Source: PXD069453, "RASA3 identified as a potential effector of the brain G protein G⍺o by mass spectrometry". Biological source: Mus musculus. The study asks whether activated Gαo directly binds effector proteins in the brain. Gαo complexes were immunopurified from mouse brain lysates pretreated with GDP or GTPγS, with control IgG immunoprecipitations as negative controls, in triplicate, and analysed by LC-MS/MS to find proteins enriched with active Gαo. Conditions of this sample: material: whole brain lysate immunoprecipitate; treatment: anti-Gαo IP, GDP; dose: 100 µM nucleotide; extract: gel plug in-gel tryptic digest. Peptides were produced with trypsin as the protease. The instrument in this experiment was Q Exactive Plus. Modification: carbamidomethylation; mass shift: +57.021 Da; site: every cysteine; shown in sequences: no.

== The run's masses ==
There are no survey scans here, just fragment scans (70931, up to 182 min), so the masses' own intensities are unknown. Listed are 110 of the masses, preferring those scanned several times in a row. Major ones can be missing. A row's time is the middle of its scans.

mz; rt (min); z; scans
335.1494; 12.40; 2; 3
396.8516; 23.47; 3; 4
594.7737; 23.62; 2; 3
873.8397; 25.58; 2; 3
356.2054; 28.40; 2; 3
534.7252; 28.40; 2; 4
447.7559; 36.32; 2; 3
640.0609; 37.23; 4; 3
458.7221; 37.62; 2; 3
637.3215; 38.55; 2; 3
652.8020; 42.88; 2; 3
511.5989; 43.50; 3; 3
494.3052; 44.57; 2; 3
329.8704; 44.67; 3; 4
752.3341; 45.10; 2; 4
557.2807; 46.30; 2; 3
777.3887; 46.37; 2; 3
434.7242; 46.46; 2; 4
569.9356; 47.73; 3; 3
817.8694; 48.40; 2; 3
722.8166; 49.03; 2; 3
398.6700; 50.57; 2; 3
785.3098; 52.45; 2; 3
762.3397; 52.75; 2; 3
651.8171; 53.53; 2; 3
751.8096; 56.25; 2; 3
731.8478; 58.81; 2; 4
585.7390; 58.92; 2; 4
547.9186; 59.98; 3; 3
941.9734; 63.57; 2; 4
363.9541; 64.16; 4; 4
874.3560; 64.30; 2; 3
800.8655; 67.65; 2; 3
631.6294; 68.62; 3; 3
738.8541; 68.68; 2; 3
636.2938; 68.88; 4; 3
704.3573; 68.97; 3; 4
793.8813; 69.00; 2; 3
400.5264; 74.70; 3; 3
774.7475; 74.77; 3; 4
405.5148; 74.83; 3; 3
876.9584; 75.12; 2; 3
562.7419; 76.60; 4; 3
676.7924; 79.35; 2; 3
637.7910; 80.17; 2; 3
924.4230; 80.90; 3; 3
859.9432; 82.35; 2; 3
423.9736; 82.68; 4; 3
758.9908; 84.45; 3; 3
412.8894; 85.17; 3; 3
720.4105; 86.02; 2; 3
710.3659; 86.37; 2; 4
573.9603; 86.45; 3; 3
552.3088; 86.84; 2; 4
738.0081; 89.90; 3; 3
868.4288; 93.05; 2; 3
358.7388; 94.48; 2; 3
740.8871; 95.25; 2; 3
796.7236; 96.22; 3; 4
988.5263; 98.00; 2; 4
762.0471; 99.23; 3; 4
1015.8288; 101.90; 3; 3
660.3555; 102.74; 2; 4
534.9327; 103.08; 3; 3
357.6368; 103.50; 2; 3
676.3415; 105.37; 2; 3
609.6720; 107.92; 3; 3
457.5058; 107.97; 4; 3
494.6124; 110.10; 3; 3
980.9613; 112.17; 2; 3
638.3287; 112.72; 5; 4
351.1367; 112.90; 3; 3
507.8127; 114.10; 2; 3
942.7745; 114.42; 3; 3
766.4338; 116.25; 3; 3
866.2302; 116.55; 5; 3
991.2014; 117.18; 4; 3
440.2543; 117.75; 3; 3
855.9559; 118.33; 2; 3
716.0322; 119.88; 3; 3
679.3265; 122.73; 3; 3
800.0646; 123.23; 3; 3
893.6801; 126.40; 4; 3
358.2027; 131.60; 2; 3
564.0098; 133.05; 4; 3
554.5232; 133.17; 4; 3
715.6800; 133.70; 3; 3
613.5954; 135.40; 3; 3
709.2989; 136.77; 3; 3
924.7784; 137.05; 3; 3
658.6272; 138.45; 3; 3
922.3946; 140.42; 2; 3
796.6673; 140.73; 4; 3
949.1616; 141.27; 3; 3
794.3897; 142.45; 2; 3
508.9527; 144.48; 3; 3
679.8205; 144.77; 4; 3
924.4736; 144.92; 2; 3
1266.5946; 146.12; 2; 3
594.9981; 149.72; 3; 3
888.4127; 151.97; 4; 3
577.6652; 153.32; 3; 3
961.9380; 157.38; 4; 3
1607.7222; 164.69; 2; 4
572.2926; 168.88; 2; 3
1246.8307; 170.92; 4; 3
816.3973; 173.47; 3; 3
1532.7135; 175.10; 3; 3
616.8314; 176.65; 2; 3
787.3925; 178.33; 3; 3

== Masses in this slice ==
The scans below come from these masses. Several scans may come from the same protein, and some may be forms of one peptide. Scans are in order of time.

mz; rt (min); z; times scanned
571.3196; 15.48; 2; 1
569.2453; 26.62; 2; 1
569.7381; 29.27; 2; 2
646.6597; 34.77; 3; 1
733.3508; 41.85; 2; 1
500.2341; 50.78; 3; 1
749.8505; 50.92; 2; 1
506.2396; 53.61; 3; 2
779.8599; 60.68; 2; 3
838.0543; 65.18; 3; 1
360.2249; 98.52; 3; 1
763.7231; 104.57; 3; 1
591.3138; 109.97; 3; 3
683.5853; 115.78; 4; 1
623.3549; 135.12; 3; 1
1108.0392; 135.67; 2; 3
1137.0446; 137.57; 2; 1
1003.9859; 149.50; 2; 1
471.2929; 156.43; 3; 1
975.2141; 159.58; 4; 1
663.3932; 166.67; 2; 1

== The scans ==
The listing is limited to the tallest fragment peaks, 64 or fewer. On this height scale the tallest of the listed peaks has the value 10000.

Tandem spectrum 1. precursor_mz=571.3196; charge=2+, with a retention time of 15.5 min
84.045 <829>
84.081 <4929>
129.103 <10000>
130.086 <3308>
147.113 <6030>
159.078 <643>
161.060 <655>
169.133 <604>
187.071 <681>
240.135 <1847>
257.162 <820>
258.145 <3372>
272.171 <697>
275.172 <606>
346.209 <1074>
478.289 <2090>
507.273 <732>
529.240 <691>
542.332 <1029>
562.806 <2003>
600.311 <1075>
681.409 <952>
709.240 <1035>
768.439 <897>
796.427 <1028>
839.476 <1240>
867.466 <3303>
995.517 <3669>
Candidate peptides:
* ADEKRPVAQK (high)
From: Phosphatidylinositol 4-phosphate 5-kinase type-1 gamma (Pip5k1c, O70161)
Annotated peaks: 84.045 (E-H2O immonium); 84.081 (K-NH3 immonium); 129.103 (y1-H2O); 130.086 (y1-NH3); 147.113 (y1); 159.078 (a2); 187.071 (b2); 257.162 (y2-H2O); 258.145 (y2-NH3); 275.172 (y2); 346.209 (y3); 478.289 (y8^2); 542.332 (y5); 562.806 (precursor-NH3^2); 600.311 (b5); 681.409 (y6-NH3); 768.439 (a7); 796.427 (b7); 839.476 (a8); 867.466 (b8); 995.517 (b9)

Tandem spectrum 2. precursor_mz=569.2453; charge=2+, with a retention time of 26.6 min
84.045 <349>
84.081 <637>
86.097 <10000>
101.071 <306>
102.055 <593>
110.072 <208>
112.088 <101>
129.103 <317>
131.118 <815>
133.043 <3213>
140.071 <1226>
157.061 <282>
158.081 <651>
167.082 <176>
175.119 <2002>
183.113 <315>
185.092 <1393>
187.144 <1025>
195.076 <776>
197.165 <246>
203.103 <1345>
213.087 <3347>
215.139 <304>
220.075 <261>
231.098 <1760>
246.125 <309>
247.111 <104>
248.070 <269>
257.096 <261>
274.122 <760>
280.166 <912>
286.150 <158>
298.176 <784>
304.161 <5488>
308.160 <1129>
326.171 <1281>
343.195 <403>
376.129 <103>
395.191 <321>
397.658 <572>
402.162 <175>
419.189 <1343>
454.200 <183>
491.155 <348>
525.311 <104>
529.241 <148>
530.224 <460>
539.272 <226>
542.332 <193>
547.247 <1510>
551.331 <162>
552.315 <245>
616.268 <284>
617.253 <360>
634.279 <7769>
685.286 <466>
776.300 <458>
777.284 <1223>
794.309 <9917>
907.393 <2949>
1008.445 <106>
Candidate peptides:
* ETICSQDER (high)
From: Coronin-1C (Coro1c, Q9WUM4)
Annotated peaks: 84.045 (E-H2O immonium); 86.097 (L/I immonium); 101.071 (Q immonium); 102.055 (a1); 112.088 (R-NH3 immonium); 133.043 (C(cam) immonium); 175.119 (y1); 187.144 (int. TI-CO); 203.103 (a2); 213.087 (b2-H2O); 215.139 (int. TI); 220.075 (int. CS-CO); 231.098 (b2); 246.125 (int. IC-CO); 248.070 (int. CS); 274.122 (int. IC); 286.150 (y2-H2O); 304.161 (y2); 326.171 (b3-H2O); 376.129 (int. CSQ); 397.658 (y6^2); 402.162 (y3-NH3); 419.189 (y3); 454.200 (y7^2); 491.155 (int. CSQD); 529.241 (y4-H2O); 530.224 (y4-NH3); 547.247 (y4); 616.268 (y5-H2O); 617.253 (y5-NH3); 634.279 (y5); 776.300 (y6-H2O); 777.284 (y6-NH3); 794.309 (y6); 907.393 (y7); 1008.445 (y8)

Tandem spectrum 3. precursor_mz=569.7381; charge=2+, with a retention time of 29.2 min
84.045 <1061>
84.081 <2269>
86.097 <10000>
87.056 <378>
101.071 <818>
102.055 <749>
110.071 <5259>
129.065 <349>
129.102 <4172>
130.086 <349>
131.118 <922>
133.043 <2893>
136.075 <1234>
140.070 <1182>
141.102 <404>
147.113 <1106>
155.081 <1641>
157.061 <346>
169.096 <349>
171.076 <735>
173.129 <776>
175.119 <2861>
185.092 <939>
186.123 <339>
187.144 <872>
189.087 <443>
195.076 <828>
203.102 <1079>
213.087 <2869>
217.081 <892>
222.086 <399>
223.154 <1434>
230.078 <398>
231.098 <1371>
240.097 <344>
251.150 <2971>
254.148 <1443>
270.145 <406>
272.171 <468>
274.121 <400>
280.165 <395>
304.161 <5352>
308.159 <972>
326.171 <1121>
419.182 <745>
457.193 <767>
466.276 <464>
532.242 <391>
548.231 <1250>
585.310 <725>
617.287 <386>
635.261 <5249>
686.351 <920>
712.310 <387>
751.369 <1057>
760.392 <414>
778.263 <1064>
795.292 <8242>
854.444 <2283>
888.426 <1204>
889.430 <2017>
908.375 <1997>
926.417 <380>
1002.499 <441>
Compared with scan 2, this peptide measures about 0.99 Da heavier. Recurring here: that scan's b2, y1 and y2. Moved by the same mass: scan 2's y4 to 548.231, y5 to 635.261, y6 to 795.292, y7 to 908.375.
Candidate peptides:
* ETICSQ(+0.98)DER (high)
From: Coronin-1C (Coro1c, Q9WUM4)
Annotated peaks: 84.045 (E-H2O immonium); 86.097 (L/I immonium); 102.055 (a1); 133.043 (C(cam) immonium); 175.119 (y1); 189.087 (int. SQ(+0.98)-CO); 203.102 (a2); 213.087 (b2-H2O); 217.081 (int. SQ(+0.98)); 231.098 (b2); 274.121 (int. IC); 304.161 (y2); 326.171 (b3-H2O); 548.231 (y4); 635.261 (y5); 778.263 (y6-NH3); 795.292 (y6); 908.375 (y7)

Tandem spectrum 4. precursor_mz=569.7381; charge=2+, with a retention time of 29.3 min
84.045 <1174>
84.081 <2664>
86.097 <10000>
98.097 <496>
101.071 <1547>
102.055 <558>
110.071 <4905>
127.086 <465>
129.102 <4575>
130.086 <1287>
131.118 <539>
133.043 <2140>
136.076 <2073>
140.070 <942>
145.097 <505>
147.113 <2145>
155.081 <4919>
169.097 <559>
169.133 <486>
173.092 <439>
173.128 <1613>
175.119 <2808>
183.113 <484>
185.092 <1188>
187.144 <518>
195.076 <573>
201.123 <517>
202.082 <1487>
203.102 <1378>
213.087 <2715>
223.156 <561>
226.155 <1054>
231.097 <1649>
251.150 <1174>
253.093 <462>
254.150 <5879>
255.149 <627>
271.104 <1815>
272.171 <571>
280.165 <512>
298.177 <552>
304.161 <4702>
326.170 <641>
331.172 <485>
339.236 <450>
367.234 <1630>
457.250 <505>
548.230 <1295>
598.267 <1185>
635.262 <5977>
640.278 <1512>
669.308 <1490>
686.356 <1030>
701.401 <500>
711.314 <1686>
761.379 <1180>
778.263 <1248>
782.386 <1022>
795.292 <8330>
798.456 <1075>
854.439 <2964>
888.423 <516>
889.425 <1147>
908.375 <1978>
The same precursor as scan 3 and at about the same time. Shared peaks include scan 3's b2, y1, y2, y4, y5, y6 and y7.
Candidate peptides:
* ETICSQ(+0.98)DER (fairly high)
From: Coronin-1C (Coro1c, Q9WUM4)
Annotated peaks: 84.045 (E-H2O immonium); 86.097 (L/I immonium); 102.055 (a1); 133.043 (C(cam) immonium); 175.119 (y1); 203.102 (a2); 213.087 (b2-H2O); 231.097 (b2); 304.161 (y2); 326.170 (b3-H2O); 548.230 (y4); 635.262 (y5); 778.263 (y6-NH3); 795.292 (y6); 908.375 (y7)

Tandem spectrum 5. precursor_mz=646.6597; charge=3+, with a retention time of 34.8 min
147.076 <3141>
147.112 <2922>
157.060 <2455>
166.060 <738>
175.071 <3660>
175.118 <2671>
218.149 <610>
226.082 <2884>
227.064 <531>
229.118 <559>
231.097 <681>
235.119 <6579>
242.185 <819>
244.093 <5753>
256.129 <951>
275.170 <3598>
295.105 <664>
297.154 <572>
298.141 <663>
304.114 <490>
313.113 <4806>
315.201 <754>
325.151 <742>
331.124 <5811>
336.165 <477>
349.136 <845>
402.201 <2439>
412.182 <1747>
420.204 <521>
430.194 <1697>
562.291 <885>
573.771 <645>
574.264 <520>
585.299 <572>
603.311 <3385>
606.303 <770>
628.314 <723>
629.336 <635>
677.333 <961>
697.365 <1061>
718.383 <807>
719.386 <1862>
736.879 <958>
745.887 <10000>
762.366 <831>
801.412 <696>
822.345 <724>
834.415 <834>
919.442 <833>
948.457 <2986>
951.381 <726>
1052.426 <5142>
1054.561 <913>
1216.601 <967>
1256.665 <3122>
Candidate peptides:
* SSSSVPHTTPRPVSQDGAK (high)
From: Neuronal tyrosine-phosphorylated phosphoinositide-3-kinase adapter 2 (Nyap2, Q8BM65)
Annotated peaks: 147.076 (a2); 147.112 (y1); 157.060 (b2-H2O); 175.071 (b2); 218.149 (y2); 235.119 (int. PH); 244.093 (b3-H2O); 275.170 (y3); 331.124 (b4-H2O); 336.165 (int. PHT); 349.136 (b4); 430.194 (b5-H2O); 697.365 (y13^2); 736.879 (y14-H2O^2); 745.887 (y14^2); 801.412 (y8); 1054.561 (y10); 1216.601 (b12-H2O); 1256.665 (y12)

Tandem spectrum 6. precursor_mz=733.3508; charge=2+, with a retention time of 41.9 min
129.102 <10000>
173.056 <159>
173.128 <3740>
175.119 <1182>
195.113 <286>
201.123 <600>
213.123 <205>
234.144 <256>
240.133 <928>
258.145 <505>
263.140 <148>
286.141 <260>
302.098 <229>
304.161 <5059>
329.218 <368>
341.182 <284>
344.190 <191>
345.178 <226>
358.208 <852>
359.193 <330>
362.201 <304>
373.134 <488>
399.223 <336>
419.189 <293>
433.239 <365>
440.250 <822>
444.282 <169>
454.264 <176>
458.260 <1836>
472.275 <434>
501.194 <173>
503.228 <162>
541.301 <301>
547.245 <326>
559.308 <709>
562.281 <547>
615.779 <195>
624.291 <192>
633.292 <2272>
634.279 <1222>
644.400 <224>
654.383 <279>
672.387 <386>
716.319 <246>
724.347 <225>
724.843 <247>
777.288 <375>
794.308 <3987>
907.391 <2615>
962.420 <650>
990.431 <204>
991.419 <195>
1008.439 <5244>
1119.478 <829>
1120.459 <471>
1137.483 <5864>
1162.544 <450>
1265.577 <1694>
Against scan 2, the neutral mass is about 328.21 Da heavier. The peaks in common include that scan's y1, y2, y3, y4, y5, y6, y7 and y8. Moved by the same mass: that scan's b2 to 559.308 (b5 here).
Candidate peptides:
* SIKETICSQDER (high)
From: Coronin-1C (Coro1c, Q9WUM4)
Annotated peaks: 173.128 (a2); 175.119 (y1); 201.123 (b2); 240.133 (int. KE-H2O); 258.145 (int. KE); 304.161 (y2); 329.218 (b3); 341.182 (int. KET-H2O); 359.193 (int. KET); 373.134 (int. QDE); 419.189 (y3); 440.250 (b4-H2O); 458.260 (b4); 472.275 (int. IKET); 541.301 (b5-H2O); 547.245 (y4); 559.308 (b5); 624.291 (y10-H2O^2); 633.292 (y10^2); 634.279 (y5); 644.400 (a6); 654.383 (b6-H2O); 672.387 (b6); 724.347 (precursor-H2O^2); 724.843 (precursor-NH3^2); 777.288 (y6-NH3); 794.308 (y6); 907.391 (y7); 990.431 (y8-H2O); 991.419 (y8-NH3); 1008.439 (y8); 1119.478 (y9-H2O); 1120.459 (y9-NH3); 1137.483 (y9); 1162.544 (b10); 1265.577 (y10)

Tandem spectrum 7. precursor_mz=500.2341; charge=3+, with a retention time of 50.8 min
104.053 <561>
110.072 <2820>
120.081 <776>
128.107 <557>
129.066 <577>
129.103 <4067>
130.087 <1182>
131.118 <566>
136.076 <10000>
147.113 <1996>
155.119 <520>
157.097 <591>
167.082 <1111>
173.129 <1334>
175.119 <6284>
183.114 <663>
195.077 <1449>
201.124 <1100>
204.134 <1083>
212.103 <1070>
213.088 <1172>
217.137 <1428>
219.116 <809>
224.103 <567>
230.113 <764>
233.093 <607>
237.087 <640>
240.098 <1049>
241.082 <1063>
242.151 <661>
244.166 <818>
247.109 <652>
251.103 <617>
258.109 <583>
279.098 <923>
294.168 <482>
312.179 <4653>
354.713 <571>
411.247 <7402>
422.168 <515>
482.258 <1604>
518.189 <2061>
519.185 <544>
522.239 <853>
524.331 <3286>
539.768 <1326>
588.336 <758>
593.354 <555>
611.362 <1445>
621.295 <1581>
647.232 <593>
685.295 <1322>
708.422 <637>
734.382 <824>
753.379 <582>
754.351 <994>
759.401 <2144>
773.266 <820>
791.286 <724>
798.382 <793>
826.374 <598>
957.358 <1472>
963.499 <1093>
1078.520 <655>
Candidate peptides:
* QEYDES(-18.01)GPSIVHR (low)
* QEYDE(-18.01)SGPSIVHR (very low)
From: Actin, cytoplasmic 1 (Actb, P60710) (or a close relative)
Annotated peaks under the best match: 110.072 (H immonium); 136.076 (Y immonium); 173.129 (int. SI-CO); 175.119 (y1); 183.114 (int. SI-H2O); 201.124 (int. SI); 224.103 (int. S(-18.01)GP); 230.113 (a2); 240.098 (b2-H2O); 241.082 (b2-NH3); 251.103 (int. YD-CO); 258.109 (b2); 279.098 (int. YD); 294.168 (y2-H2O); 312.179 (y2); 354.713 (y6^2); 411.247 (y3); 482.258 (y9^2); 518.189 (b4-H2O); 524.331 (y4); 539.768 (y10^2); 593.354 (y5-H2O); 611.362 (y5); 621.295 (y11^2); 647.232 (b5-H2O); 708.422 (y6); 791.286 (b7); 957.358 (b9-H2O); 963.499 (y9); 1078.520 (y10)

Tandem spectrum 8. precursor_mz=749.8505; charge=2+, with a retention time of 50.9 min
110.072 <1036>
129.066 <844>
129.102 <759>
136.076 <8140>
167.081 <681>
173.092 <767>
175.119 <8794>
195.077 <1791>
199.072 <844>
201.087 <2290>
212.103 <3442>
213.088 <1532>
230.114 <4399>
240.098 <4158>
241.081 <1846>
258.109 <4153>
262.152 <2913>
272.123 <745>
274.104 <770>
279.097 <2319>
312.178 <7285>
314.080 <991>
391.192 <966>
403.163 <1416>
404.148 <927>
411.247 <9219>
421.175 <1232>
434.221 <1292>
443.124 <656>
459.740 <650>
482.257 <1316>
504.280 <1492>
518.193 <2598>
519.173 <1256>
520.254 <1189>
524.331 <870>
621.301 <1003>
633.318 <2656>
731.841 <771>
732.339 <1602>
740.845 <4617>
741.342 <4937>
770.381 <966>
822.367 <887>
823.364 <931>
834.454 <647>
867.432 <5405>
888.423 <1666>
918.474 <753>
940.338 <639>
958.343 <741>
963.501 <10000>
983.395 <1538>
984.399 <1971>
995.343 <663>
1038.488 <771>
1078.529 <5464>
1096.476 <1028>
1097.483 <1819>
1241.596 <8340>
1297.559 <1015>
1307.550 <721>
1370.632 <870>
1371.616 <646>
Candidate peptides:
* QEYDESGPS(-18.01)IVHR (low)
* QEYDES(-18.01)GPSIVHR (very low)
* QEYDE(-18.01)SGPSIVHR (very low)
From: Actin, cytoplasmic 1 (Actb, P60710) (or a close relative)
Annotated peaks under the best match: 110.072 (H immonium); 136.076 (Y immonium); 167.081 (int. PS(-18.01)); 175.119 (y1); 230.114 (a2); 240.098 (b2-H2O); 241.081 (b2-NH3); 258.109 (b2); 274.104 (int. ESG); 279.097 (int. YD); 312.178 (y2); 403.163 (b3-H2O); 404.148 (b3-NH3); 411.247 (y3); 421.175 (b3); 482.257 (y9^2); 518.193 (b4-H2O); 519.173 (b4-NH3); 524.331 (y4); 621.301 (y11^2); 740.845 (precursor-H2O^2); 741.342 (precursor-NH3^2); 834.454 (y8); 958.343 (b9-NH3); 963.501 (y9); 1078.529 (y10); 1241.596 (y11); 1307.550 (b12-NH3); 1370.632 (y12)

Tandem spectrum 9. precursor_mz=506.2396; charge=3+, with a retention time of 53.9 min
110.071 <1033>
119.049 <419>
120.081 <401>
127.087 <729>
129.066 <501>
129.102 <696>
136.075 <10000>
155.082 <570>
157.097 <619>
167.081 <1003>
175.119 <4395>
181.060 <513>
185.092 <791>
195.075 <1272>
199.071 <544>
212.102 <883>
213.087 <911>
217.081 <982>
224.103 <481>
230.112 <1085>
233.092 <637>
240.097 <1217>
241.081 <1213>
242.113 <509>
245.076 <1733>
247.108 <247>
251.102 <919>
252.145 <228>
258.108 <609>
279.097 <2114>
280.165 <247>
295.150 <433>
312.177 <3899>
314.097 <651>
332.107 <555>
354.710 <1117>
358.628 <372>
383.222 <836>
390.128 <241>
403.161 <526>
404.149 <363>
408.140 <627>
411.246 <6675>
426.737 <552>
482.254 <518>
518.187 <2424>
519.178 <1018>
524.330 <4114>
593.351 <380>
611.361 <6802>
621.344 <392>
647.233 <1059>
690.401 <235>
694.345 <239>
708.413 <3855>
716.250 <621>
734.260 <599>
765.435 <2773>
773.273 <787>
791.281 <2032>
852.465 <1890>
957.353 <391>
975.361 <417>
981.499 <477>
Candidate peptides:
* QEYDESGPSIVHR (high)
From: Actin, cytoplasmic 1 (Actb, P60710) (or a close relative)
Annotated peaks: 110.071 (H immonium); 127.087 (int. GP-CO); 136.075 (Y immonium); 155.082 (int. GP); 157.097 (int. PS-CO); 167.081 (int. PS-H2O); 175.119 (y1); 185.092 (int. PS); 199.071 (int. ES-H2O); 217.081 (int. ES); 224.103 (int. SGP-H2O); 230.112 (a2); 240.097 (b2-H2O); 241.081 (b2-NH3); 242.113 (int. SGP); 245.076 (int. DE); 251.102 (int. YD-CO); 258.108 (b2); 279.097 (int. YD); 295.150 (y2-NH3); 312.177 (y2); 314.097 (int. DES-H2O); 332.107 (int. DES); 354.710 (y6^2); 383.222 (y7^2); 390.128 (int. EYD-H2O); 403.161 (b3-H2O); 404.149 (b3-NH3); 408.140 (int. EYD); 411.246 (y3); 426.737 (y8^2); 482.254 (y9-H2O^2); 518.187 (b4-H2O); 524.330 (y4); 593.351 (y5-H2O); 611.361 (y5); 647.233 (b5-H2O); 690.401 (y6-H2O); 708.413 (y6); 734.260 (b6-H2O); 765.435 (y7); 791.281 (b7-H2O); 852.465 (y8); 975.361 (b9-H2O)

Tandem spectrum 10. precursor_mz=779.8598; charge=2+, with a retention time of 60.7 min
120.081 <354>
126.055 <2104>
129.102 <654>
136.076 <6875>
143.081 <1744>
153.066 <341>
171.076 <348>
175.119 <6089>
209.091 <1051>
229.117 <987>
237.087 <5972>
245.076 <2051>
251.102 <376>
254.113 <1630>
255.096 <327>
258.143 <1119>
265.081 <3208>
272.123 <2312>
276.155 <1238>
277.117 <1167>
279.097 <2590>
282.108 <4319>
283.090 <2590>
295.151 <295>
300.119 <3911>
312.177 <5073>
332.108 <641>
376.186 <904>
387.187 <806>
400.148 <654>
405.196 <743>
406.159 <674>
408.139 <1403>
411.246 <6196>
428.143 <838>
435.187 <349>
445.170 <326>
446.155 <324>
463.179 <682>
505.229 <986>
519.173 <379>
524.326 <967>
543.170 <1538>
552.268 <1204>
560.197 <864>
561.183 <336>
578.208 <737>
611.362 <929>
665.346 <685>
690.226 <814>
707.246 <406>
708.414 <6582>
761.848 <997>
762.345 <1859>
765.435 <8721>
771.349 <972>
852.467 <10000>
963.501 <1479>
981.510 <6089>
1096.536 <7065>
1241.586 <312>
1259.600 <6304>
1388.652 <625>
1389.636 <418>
Candidate peptides:
* (+42.01)-QEYDESGPSIVHR (very low)
From: Actin, cytoplasmic 1 (Actb, P60710) (or a close relative), if the peptide is right
Annotated peaks: 136.076 (Y immonium); 143.081 (a1); 171.076 (b1); 175.119 (y1); 245.076 (int. DE); 251.102 (int. YD-CO); 272.123 (a2); 279.097 (int. YD); 282.108 (b2-H2O); 283.090 (b2-NH3); 295.151 (y2-NH3); 300.119 (b2); 312.177 (y2); 332.108 (int. DES); 408.139 (int. EYD); 411.246 (y3); 435.187 (a3); 445.170 (b3-H2O); 446.155 (b3-NH3); 463.179 (b3); 524.326 (y4); 560.197 (b4-H2O); 561.183 (b4-NH3); 578.208 (b4); 611.362 (y5); 690.226 (b5-NH3); 707.246 (b5); 708.414 (y6); 765.435 (y7); 771.349 (precursor-NH3^2); 852.467 (y8); 963.501 (y9-H2O); 981.510 (y9); 1096.536 (y10); 1241.586 (y11-H2O); 1259.600 (y11); 1388.652 (y12)

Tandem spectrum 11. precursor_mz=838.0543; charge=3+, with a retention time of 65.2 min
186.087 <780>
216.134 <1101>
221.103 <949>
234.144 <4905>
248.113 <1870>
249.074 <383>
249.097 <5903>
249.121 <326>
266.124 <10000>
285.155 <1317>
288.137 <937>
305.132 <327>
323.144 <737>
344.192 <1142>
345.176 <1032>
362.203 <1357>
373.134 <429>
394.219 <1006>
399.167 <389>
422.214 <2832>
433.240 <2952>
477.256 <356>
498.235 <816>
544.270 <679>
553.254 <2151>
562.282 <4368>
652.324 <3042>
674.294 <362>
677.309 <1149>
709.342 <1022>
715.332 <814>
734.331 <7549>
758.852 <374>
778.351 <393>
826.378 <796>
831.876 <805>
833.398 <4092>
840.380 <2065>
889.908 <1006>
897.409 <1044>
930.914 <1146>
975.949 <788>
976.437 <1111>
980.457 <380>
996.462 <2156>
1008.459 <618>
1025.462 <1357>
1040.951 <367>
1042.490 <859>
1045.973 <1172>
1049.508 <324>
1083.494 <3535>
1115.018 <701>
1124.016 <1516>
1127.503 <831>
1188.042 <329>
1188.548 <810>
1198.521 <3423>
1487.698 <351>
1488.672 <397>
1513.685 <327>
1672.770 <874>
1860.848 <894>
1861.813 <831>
Candidate peptides: not identified

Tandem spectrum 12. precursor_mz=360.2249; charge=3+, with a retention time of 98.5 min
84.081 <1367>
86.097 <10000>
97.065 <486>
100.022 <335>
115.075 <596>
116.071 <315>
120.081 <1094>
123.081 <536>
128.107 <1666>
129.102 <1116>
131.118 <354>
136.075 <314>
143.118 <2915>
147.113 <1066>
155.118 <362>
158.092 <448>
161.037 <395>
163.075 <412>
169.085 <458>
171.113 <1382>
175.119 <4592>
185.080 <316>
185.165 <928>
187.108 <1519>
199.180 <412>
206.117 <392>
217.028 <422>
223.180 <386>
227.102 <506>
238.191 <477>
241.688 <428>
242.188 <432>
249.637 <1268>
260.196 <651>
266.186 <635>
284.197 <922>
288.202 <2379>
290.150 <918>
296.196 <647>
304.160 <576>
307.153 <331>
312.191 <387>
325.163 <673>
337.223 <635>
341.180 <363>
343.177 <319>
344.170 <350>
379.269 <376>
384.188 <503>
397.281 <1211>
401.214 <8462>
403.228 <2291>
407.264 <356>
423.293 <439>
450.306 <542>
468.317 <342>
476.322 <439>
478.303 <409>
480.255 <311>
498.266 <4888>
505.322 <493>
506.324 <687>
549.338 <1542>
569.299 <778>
Candidate peptides:
* (+42.01)-IKIIAPPER (fairly high)
From: Actin, cytoplasmic 1 (Actb, P60710) (or a close relative)
Annotated peaks: 84.081 (K-NH3 immonium); 86.097 (L/I immonium); 128.107 (a1); 158.092 (y1-NH3); 175.119 (y1); 227.102 (int. PE); 242.188 (int. KI); 249.637 (y4^2); 266.186 (b2-H2O); 284.197 (b2); 304.160 (y2); 379.269 (b3-H2O); 384.188 (y3-NH3); 397.281 (b3); 401.214 (y3); 480.255 (y4-H2O); 498.266 (y4); 569.299 (y5)

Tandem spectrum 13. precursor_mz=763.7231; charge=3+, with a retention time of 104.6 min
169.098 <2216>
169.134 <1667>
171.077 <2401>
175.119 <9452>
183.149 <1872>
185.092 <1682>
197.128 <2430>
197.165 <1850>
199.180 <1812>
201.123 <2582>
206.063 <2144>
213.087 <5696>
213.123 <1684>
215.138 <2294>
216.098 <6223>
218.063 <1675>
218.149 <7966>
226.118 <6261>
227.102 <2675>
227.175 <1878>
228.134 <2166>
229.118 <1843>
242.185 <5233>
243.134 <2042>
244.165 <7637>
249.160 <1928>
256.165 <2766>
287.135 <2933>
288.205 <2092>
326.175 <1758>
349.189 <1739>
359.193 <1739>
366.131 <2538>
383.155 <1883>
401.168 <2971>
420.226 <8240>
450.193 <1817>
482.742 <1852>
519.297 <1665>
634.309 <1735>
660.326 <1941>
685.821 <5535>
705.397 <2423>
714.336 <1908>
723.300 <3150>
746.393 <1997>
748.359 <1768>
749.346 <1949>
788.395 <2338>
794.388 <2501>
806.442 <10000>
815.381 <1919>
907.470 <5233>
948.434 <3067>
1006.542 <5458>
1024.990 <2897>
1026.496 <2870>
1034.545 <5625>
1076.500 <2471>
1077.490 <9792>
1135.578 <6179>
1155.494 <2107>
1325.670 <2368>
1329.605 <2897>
Candidate peptides:
* IKVENQHDYQDITSVVAMAK (high)
From: Synapsin-3 (Syn3, Q8JZP2)
Annotated peaks: 201.123 (y2-NH3); 218.149 (y2); 242.185 (b2); 349.189 (y3); 420.226 (y4); 482.742 (b8^2); 519.297 (y5); 685.821 (b11^2); 705.397 (y7); 806.442 (y8); 1034.545 (y10); 1325.670 (y12)

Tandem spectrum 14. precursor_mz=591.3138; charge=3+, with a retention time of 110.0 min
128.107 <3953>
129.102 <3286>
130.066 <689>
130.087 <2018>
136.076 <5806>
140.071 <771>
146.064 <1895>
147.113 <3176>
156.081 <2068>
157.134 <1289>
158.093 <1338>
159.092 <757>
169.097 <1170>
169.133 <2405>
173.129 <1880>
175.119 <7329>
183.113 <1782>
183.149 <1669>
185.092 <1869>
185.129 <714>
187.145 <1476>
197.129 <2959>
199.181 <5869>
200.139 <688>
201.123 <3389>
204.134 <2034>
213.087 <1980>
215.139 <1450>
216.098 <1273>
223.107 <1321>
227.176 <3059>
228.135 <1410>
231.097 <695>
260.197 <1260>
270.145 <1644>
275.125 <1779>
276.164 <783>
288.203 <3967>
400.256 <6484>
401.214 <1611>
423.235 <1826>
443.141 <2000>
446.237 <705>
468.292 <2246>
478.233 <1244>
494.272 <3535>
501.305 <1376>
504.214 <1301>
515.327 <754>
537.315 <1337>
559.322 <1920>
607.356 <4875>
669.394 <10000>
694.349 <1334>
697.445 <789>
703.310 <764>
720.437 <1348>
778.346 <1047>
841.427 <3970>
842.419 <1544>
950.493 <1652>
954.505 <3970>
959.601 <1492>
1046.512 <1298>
Candidate peptides:
* MDSAVQASLSLPATPVGK (fairly high)
From: Nuclear distribution protein nudE-like 1 (Ndel1, Q9ERR1)
Annotated peaks: 129.102 (y1-H2O); 130.087 (y1-NH3); 147.113 (y1); 204.134 (y2); 400.256 (y4); 501.305 (y5); 504.214 (b5); 669.394 (y7); 703.310 (b7)

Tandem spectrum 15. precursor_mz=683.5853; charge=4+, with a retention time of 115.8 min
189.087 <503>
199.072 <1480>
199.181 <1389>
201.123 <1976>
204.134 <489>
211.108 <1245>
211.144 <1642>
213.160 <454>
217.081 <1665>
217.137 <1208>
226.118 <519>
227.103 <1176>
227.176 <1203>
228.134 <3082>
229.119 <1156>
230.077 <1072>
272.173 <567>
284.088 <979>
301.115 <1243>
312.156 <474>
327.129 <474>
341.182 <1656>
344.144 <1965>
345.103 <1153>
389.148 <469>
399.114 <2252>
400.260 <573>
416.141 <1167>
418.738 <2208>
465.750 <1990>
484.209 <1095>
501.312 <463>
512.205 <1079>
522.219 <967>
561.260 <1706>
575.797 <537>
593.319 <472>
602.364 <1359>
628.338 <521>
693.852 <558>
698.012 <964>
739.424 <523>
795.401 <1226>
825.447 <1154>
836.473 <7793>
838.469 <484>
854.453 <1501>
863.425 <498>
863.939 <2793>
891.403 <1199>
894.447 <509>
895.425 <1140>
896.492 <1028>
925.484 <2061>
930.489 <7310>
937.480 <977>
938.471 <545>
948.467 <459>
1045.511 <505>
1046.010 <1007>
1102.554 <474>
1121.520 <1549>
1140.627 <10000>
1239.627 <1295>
Candidate peptides:
* ANDDLLSEFPDKFGSCVPHTTRPK (high)
From: Disks large homolog 4 (Dlg4, Q62108)
Annotated peaks: 284.088 (b3-NH3); 301.115 (b3); 341.182 (int. PDK); 344.144 (int. DDL); 345.103 (int. NDD); 399.114 (b4-NH3); 416.141 (b4); 418.738 (y7^2); 501.312 (y4); 512.205 (b5-NH3); 593.319 (int. PHTTR); 602.364 (y5); 693.852 (y12^2); 739.424 (y6); 836.473 (y7); 863.939 (y15^2); 937.480 (y16^2); 1045.511 (y18^2); 1046.010 (y18^2 isotope); 1239.627 (y11)

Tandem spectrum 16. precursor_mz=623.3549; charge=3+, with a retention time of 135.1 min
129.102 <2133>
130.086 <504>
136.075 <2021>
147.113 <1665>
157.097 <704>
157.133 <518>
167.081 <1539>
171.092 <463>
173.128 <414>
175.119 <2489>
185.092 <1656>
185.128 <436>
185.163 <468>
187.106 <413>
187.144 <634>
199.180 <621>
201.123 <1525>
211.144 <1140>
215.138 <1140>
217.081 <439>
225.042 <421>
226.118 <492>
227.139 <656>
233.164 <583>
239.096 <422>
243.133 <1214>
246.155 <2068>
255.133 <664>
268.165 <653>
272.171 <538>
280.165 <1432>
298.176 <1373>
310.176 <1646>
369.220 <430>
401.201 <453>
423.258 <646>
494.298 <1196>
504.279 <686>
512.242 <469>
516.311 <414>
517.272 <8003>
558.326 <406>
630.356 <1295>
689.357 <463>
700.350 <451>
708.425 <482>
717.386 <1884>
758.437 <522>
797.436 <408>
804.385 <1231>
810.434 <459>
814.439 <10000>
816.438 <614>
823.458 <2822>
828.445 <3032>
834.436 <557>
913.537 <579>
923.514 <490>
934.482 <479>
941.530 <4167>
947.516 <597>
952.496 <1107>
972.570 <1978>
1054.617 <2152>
Candidate peptides:
* KLIGSVDDLLPSLPASSR (fairly high)
From: Protein-tyrosine kinase 2-beta (Ptk2b, Q9QVP9)
Annotated peaks: 157.097 (int. PS-CO); 167.081 (int. PS-H2O); 173.128 (int. SL-CO); 175.119 (y1); 185.092 (int. PS); 187.106 (int. SV); 201.123 (int. SL); 211.144 (int. LP); 280.165 (int. LPS-H2O); 298.176 (int. LPS); 517.272 (y5); 630.356 (y6); 717.386 (y7); 810.434 (b8-H2O); 814.439 (y8); 828.445 (b8); 913.537 (a9); 923.514 (b9-H2O); 941.530 (b9); 1054.617 (b10)

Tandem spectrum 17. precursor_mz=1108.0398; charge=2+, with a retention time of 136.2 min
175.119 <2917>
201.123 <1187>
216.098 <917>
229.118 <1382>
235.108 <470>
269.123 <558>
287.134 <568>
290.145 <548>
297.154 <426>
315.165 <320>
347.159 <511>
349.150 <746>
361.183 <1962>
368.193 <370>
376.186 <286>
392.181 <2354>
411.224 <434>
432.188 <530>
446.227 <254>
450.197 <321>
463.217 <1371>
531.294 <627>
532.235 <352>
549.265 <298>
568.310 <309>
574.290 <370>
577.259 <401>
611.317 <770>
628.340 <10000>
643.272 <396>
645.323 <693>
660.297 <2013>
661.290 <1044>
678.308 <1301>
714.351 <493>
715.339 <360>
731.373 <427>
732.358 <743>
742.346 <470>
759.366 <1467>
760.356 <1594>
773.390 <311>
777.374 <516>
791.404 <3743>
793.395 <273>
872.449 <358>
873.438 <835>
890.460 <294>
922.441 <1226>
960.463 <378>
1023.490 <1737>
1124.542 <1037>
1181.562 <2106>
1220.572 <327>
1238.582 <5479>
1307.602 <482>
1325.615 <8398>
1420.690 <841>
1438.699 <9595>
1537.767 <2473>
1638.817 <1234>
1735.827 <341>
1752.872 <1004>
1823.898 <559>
Candidate peptides:
* DLYANTVLSGGTTMYPGIADR (low)
* DLYANTVLSGGTTMYPGLADR (low)
From: Actin, cytoplasmic 1 (Actb, P60710) (or a close relative)
Annotated peaks under the best match: 175.119 (y1); 201.123 (a2); 216.098 (int. NT); 229.118 (b2); 235.108 (int. YA); 269.123 (int. ANT-H2O); 287.134 (int. ANT); 290.145 (y2); 297.154 (int. NTV-H2O); 315.165 (int. NTV); 349.150 (int. YAN); 361.183 (y3); 392.181 (b3); 450.197 (int. YANT); 463.217 (b4); 549.265 (a5); 577.259 (b5); 611.317 (y6-NH3); 628.340 (y6); 660.297 (b6-H2O); 678.308 (b6); 759.366 (b7-H2O); 760.356 (b7-NH3); 773.390 (y7-H2O); 777.374 (b7); 791.404 (y7); 872.449 (b8-H2O); 873.438 (b8-NH3); 890.460 (b8); 922.441 (y8); 960.463 (b9-NH3); 1023.490 (y9); 1124.542 (y10); 1181.562 (y11); 1220.572 (y12-H2O); 1238.582 (y12); 1307.602 (y13-H2O); 1325.615 (y13); 1420.690 (y14-H2O); 1438.699 (y14); 1537.767 (y15); 1638.817 (y16); 1735.827 (y17-NH3); 1752.872 (y17); 1823.898 (y18)

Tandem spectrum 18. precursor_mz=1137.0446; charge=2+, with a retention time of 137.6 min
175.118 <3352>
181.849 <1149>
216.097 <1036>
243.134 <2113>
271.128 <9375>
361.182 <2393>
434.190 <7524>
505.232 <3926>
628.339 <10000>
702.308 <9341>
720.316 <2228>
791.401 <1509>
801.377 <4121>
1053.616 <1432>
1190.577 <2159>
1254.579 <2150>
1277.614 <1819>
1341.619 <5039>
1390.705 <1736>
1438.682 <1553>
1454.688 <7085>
Candidate peptides:
* (+42.01)-DLYANTVLSGGTTM(+15.99)YPGIADR (low)
* (+42.01)-DLYANTVLSGGTTM(+15.99)YPGLADR (low)
From: Actin, cytoplasmic 1 (Actb, P60710) (or a close relative)
Annotated peaks under the best match: 175.118 (y1); 216.097 (int. NT); 243.134 (a2); 271.128 (b2); 361.182 (y3); 434.190 (b3); 505.232 (b4); 628.339 (y6); 702.308 (b6-H2O); 720.316 (b6); 791.401 (y7); 801.377 (b7-H2O); 1190.577 (y12-CH4SO); 1254.579 (y12); 1277.614 (y13-CH4SO); 1454.688 (y14)

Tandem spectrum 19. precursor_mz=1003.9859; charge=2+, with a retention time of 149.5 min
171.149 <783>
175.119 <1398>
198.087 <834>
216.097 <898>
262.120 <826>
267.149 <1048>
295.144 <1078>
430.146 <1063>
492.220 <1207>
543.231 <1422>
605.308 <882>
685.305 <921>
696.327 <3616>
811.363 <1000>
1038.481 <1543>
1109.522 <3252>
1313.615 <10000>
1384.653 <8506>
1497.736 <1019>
Candidate peptides:
* FFNTLAGFANIDQETYR (high)
From: Protein-tyrosine kinase 2-beta (Ptk2b, Q9QVP9)
Annotated peaks: 175.119 (y1); 198.087 (int. NT-H2O); 216.097 (int. NT); 262.120 (int. FN); 267.149 (a2); 295.144 (b2); 492.220 (b4-H2O); 605.308 (b5-H2O); 696.327 (y5); 811.363 (y6); 1038.481 (y8); 1109.522 (y9); 1313.615 (y11); 1384.653 (y12); 1497.736 (y13)

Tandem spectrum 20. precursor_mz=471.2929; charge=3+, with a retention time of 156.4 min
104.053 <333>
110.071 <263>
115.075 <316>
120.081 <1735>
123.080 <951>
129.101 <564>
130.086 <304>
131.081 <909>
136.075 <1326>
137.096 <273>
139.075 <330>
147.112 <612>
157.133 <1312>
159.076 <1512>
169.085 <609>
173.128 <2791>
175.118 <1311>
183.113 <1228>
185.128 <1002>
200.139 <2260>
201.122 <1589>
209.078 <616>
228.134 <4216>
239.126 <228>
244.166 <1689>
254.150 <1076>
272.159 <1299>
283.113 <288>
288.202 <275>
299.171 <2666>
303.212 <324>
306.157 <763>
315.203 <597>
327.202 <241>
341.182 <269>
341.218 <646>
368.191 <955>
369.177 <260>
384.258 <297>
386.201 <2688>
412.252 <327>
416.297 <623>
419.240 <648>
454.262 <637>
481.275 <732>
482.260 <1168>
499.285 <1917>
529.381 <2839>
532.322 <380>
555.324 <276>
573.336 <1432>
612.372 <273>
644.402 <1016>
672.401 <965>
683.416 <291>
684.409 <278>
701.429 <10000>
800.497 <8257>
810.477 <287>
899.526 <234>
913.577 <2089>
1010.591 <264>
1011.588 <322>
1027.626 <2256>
Candidate peptides:
* ISALNIVGDLLRK (high)
From: Nuclear distribution protein nudE-like 1 (Ndel1, Q9ERR1) (or a close relative)
Annotated peaks: 129.101 (y1-H2O); 130.086 (y1-NH3); 131.081 (int. SA-CO); 147.112 (y1); 157.133 (int. AL-CO); 159.076 (int. SA); 173.128 (a2); 183.113 (b2-H2O); 185.128 (int. AL); 200.139 (y3-NH3^2); 201.122 (b2); 228.134 (int. LN); 244.166 (a3); 254.150 (b3-H2O); 272.159 (b3); 299.171 (int. ALN); 303.212 (y2); 327.202 (int. NIV); 341.218 (int. LNI); 386.201 (int. SALN); 412.252 (int. ALNI); 416.297 (y3); 481.275 (b5-H2O); 482.260 (b5-NH3); 499.285 (b5); 529.381 (y4); 612.372 (b6); 644.402 (y5); 683.416 (y6-H2O); 684.409 (y6-NH3); 701.429 (y6); 800.497 (y7); 913.577 (y8); 1010.591 (y9-NH3); 1011.588 (y9-NH3 isotope); 1027.626 (y9)

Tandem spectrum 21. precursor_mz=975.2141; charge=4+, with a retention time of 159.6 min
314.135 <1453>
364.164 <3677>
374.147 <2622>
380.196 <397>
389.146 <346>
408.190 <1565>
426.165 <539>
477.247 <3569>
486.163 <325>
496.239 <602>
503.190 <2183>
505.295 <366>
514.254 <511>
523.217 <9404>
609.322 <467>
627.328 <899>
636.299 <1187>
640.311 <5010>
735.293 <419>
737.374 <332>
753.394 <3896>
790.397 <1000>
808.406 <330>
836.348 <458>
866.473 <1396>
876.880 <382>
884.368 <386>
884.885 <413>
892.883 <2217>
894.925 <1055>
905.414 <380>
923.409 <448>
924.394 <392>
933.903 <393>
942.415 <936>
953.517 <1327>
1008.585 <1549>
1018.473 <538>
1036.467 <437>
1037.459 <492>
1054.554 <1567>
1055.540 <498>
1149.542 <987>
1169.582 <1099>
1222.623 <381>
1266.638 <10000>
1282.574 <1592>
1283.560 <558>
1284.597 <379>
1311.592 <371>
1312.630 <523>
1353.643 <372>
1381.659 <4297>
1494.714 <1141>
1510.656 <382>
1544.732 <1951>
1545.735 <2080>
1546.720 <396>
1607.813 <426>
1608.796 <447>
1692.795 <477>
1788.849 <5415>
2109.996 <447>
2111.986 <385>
Candidate peptides:
* NMQEPIALHEM(+15.99)DTSNGVLLPFYDPDTSIIYLCGK (fairly high)
From: Coronin-1C (Coro1c, Q9WUM4)
Annotated peaks: 314.135 (int. PDT); 364.164 (y3); 374.147 (b3); 389.146 (int. MQE); 408.190 (int. PFY); 426.165 (int. FYD); 477.247 (y4); 486.163 (b4-NH3); 503.190 (b4); 523.217 (int. PFYD); 627.328 (int. PDTSII); 640.311 (y5); 735.293 (int. PFYDPD); 753.394 (y6); 866.473 (y7); 884.368 (b16-NH3^2); 892.883 (b16^2); 894.925 (y15^2); 933.903 (b17-NH3^2); 942.415 (b17^2); 953.517 (y8); 1054.554 (y9); 1169.582 (y10); 1266.638 (y11); 1381.659 (y12); 1544.732 (y13); 1545.735 (y13 isotope); 1788.849 (y15); 2109.996 (b19)

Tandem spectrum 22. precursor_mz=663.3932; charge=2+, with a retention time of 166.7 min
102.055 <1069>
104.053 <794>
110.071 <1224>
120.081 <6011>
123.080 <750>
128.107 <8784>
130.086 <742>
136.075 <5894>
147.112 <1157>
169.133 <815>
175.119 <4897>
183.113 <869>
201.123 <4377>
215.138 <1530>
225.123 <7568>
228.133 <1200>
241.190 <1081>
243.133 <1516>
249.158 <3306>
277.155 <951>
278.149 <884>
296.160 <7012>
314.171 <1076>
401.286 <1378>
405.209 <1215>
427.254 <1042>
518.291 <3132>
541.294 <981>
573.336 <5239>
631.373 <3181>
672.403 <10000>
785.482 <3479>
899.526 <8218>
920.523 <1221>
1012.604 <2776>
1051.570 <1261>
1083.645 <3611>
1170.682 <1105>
Candidate peptides:
* (+42.01)-ISALNIVGDLLR (fairly high)
From: Nuclear distribution protein nudE-like 1 (Ndel1, Q9ERR1) (or a close relative)
Annotated peaks: 128.107 (a1); 175.119 (y1); 215.138 (a2); 225.123 (b2-H2O); 228.133 (int. LN); 243.133 (b2); 296.160 (b3-H2O); 314.171 (b3); 401.286 (y3); 427.254 (b4); 541.294 (b5); 573.336 (y5); 672.403 (y6); 785.482 (y7); 899.526 (y8); 1012.604 (y9); 1083.645 (y10); 1170.682 (y11)

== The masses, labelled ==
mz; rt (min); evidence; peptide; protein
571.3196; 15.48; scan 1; ADEKRPVAQK; Pip5k1c
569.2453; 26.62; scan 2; ETICSQDER; Coro1c
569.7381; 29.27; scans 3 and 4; ETICSQ(+0.98)DER; Coro1c
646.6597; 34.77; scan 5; SSSSVPHTTPRPVSQDGAK; Nyap2
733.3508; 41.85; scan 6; SIKETICSQDER; Coro1c
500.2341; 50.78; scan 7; QEYDES(-18.01)GPSIVHR (site uncertain); Actb (or a close relative)
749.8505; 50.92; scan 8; QEYDESGPS(-18.01)IVHR (site uncertain); Actb (or a close relative)
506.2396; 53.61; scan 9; QEYDESGPSIVHR; Actb (or a close relative)
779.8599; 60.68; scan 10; (+42.01)-QEYDESGPSIVHR (only a guess); Actb (or a close relative), if the peptide is right
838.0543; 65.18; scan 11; unknown; -
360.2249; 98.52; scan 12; (+42.01)-IKIIAPPER; Actb (or a close relative)
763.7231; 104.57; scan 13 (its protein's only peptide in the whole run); IKVENQHDYQDITSVVAMAK; Syn3 (rests on one peptide)
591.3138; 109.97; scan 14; MDSAVQASLSLPATPVGK; Ndel1
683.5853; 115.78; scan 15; ANDDLLSEFPDKFGSCVPHTTRPK; Dlg4
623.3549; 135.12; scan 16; KLIGSVDDLLPSLPASSR; Ptk2b
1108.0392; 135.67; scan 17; DLYANTVLSGGTTMYPGIADR (I or L uncertain); Actb (or a close relative)
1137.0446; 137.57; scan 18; (+42.01)-DLYANTVLSGGTTM(+15.99)YPGIADR (I or L uncertain); Actb (or a close relative)
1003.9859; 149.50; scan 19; FFNTLAGFANIDQETYR; Ptk2b
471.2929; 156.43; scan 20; ISALNIVGDLLRK; Ndel1 (or a close relative)
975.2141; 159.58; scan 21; NMQEPIALHEM(+15.99)DTSNGVLLPFYDPDTSIIYLCGK; Coro1c
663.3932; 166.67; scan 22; (+42.01)-ISALNIVGDLLR; Ndel1 (or a close relative)

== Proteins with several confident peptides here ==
- Scans 2, 3, 4, 6 and 21: 3 peptides of Coronin-1C (Coro1c, Q9WUM4). These scans cover residues 252-285 and 450-461 of its 474 residues.
- Scans 7, 8, 9, 12, 17 and 18: 3 peptides of Actin, cytoplasmic 1 (Actb, P60710). These scans cover residues 292-312, 327-335 and 360-372 of its 375 residues. Each could also come from a close relative. Scan 10 may belong here too.
- Scans 14, 20 and 22: 3 peptides of Nuclear distribution protein nudE-like 1 (Ndel1, Q9ERR1). These scans cover residues 206-223 and 250-262 of its 345 residues. 2 of the peptides could also come from a close relative.
- Scans 16 and 19: 2 peptides of Protein-tyrosine kinase 2-beta (Ptk2b, Q9QVP9). These scans cover residues 250-266 and 919-936 of its 1009 residues.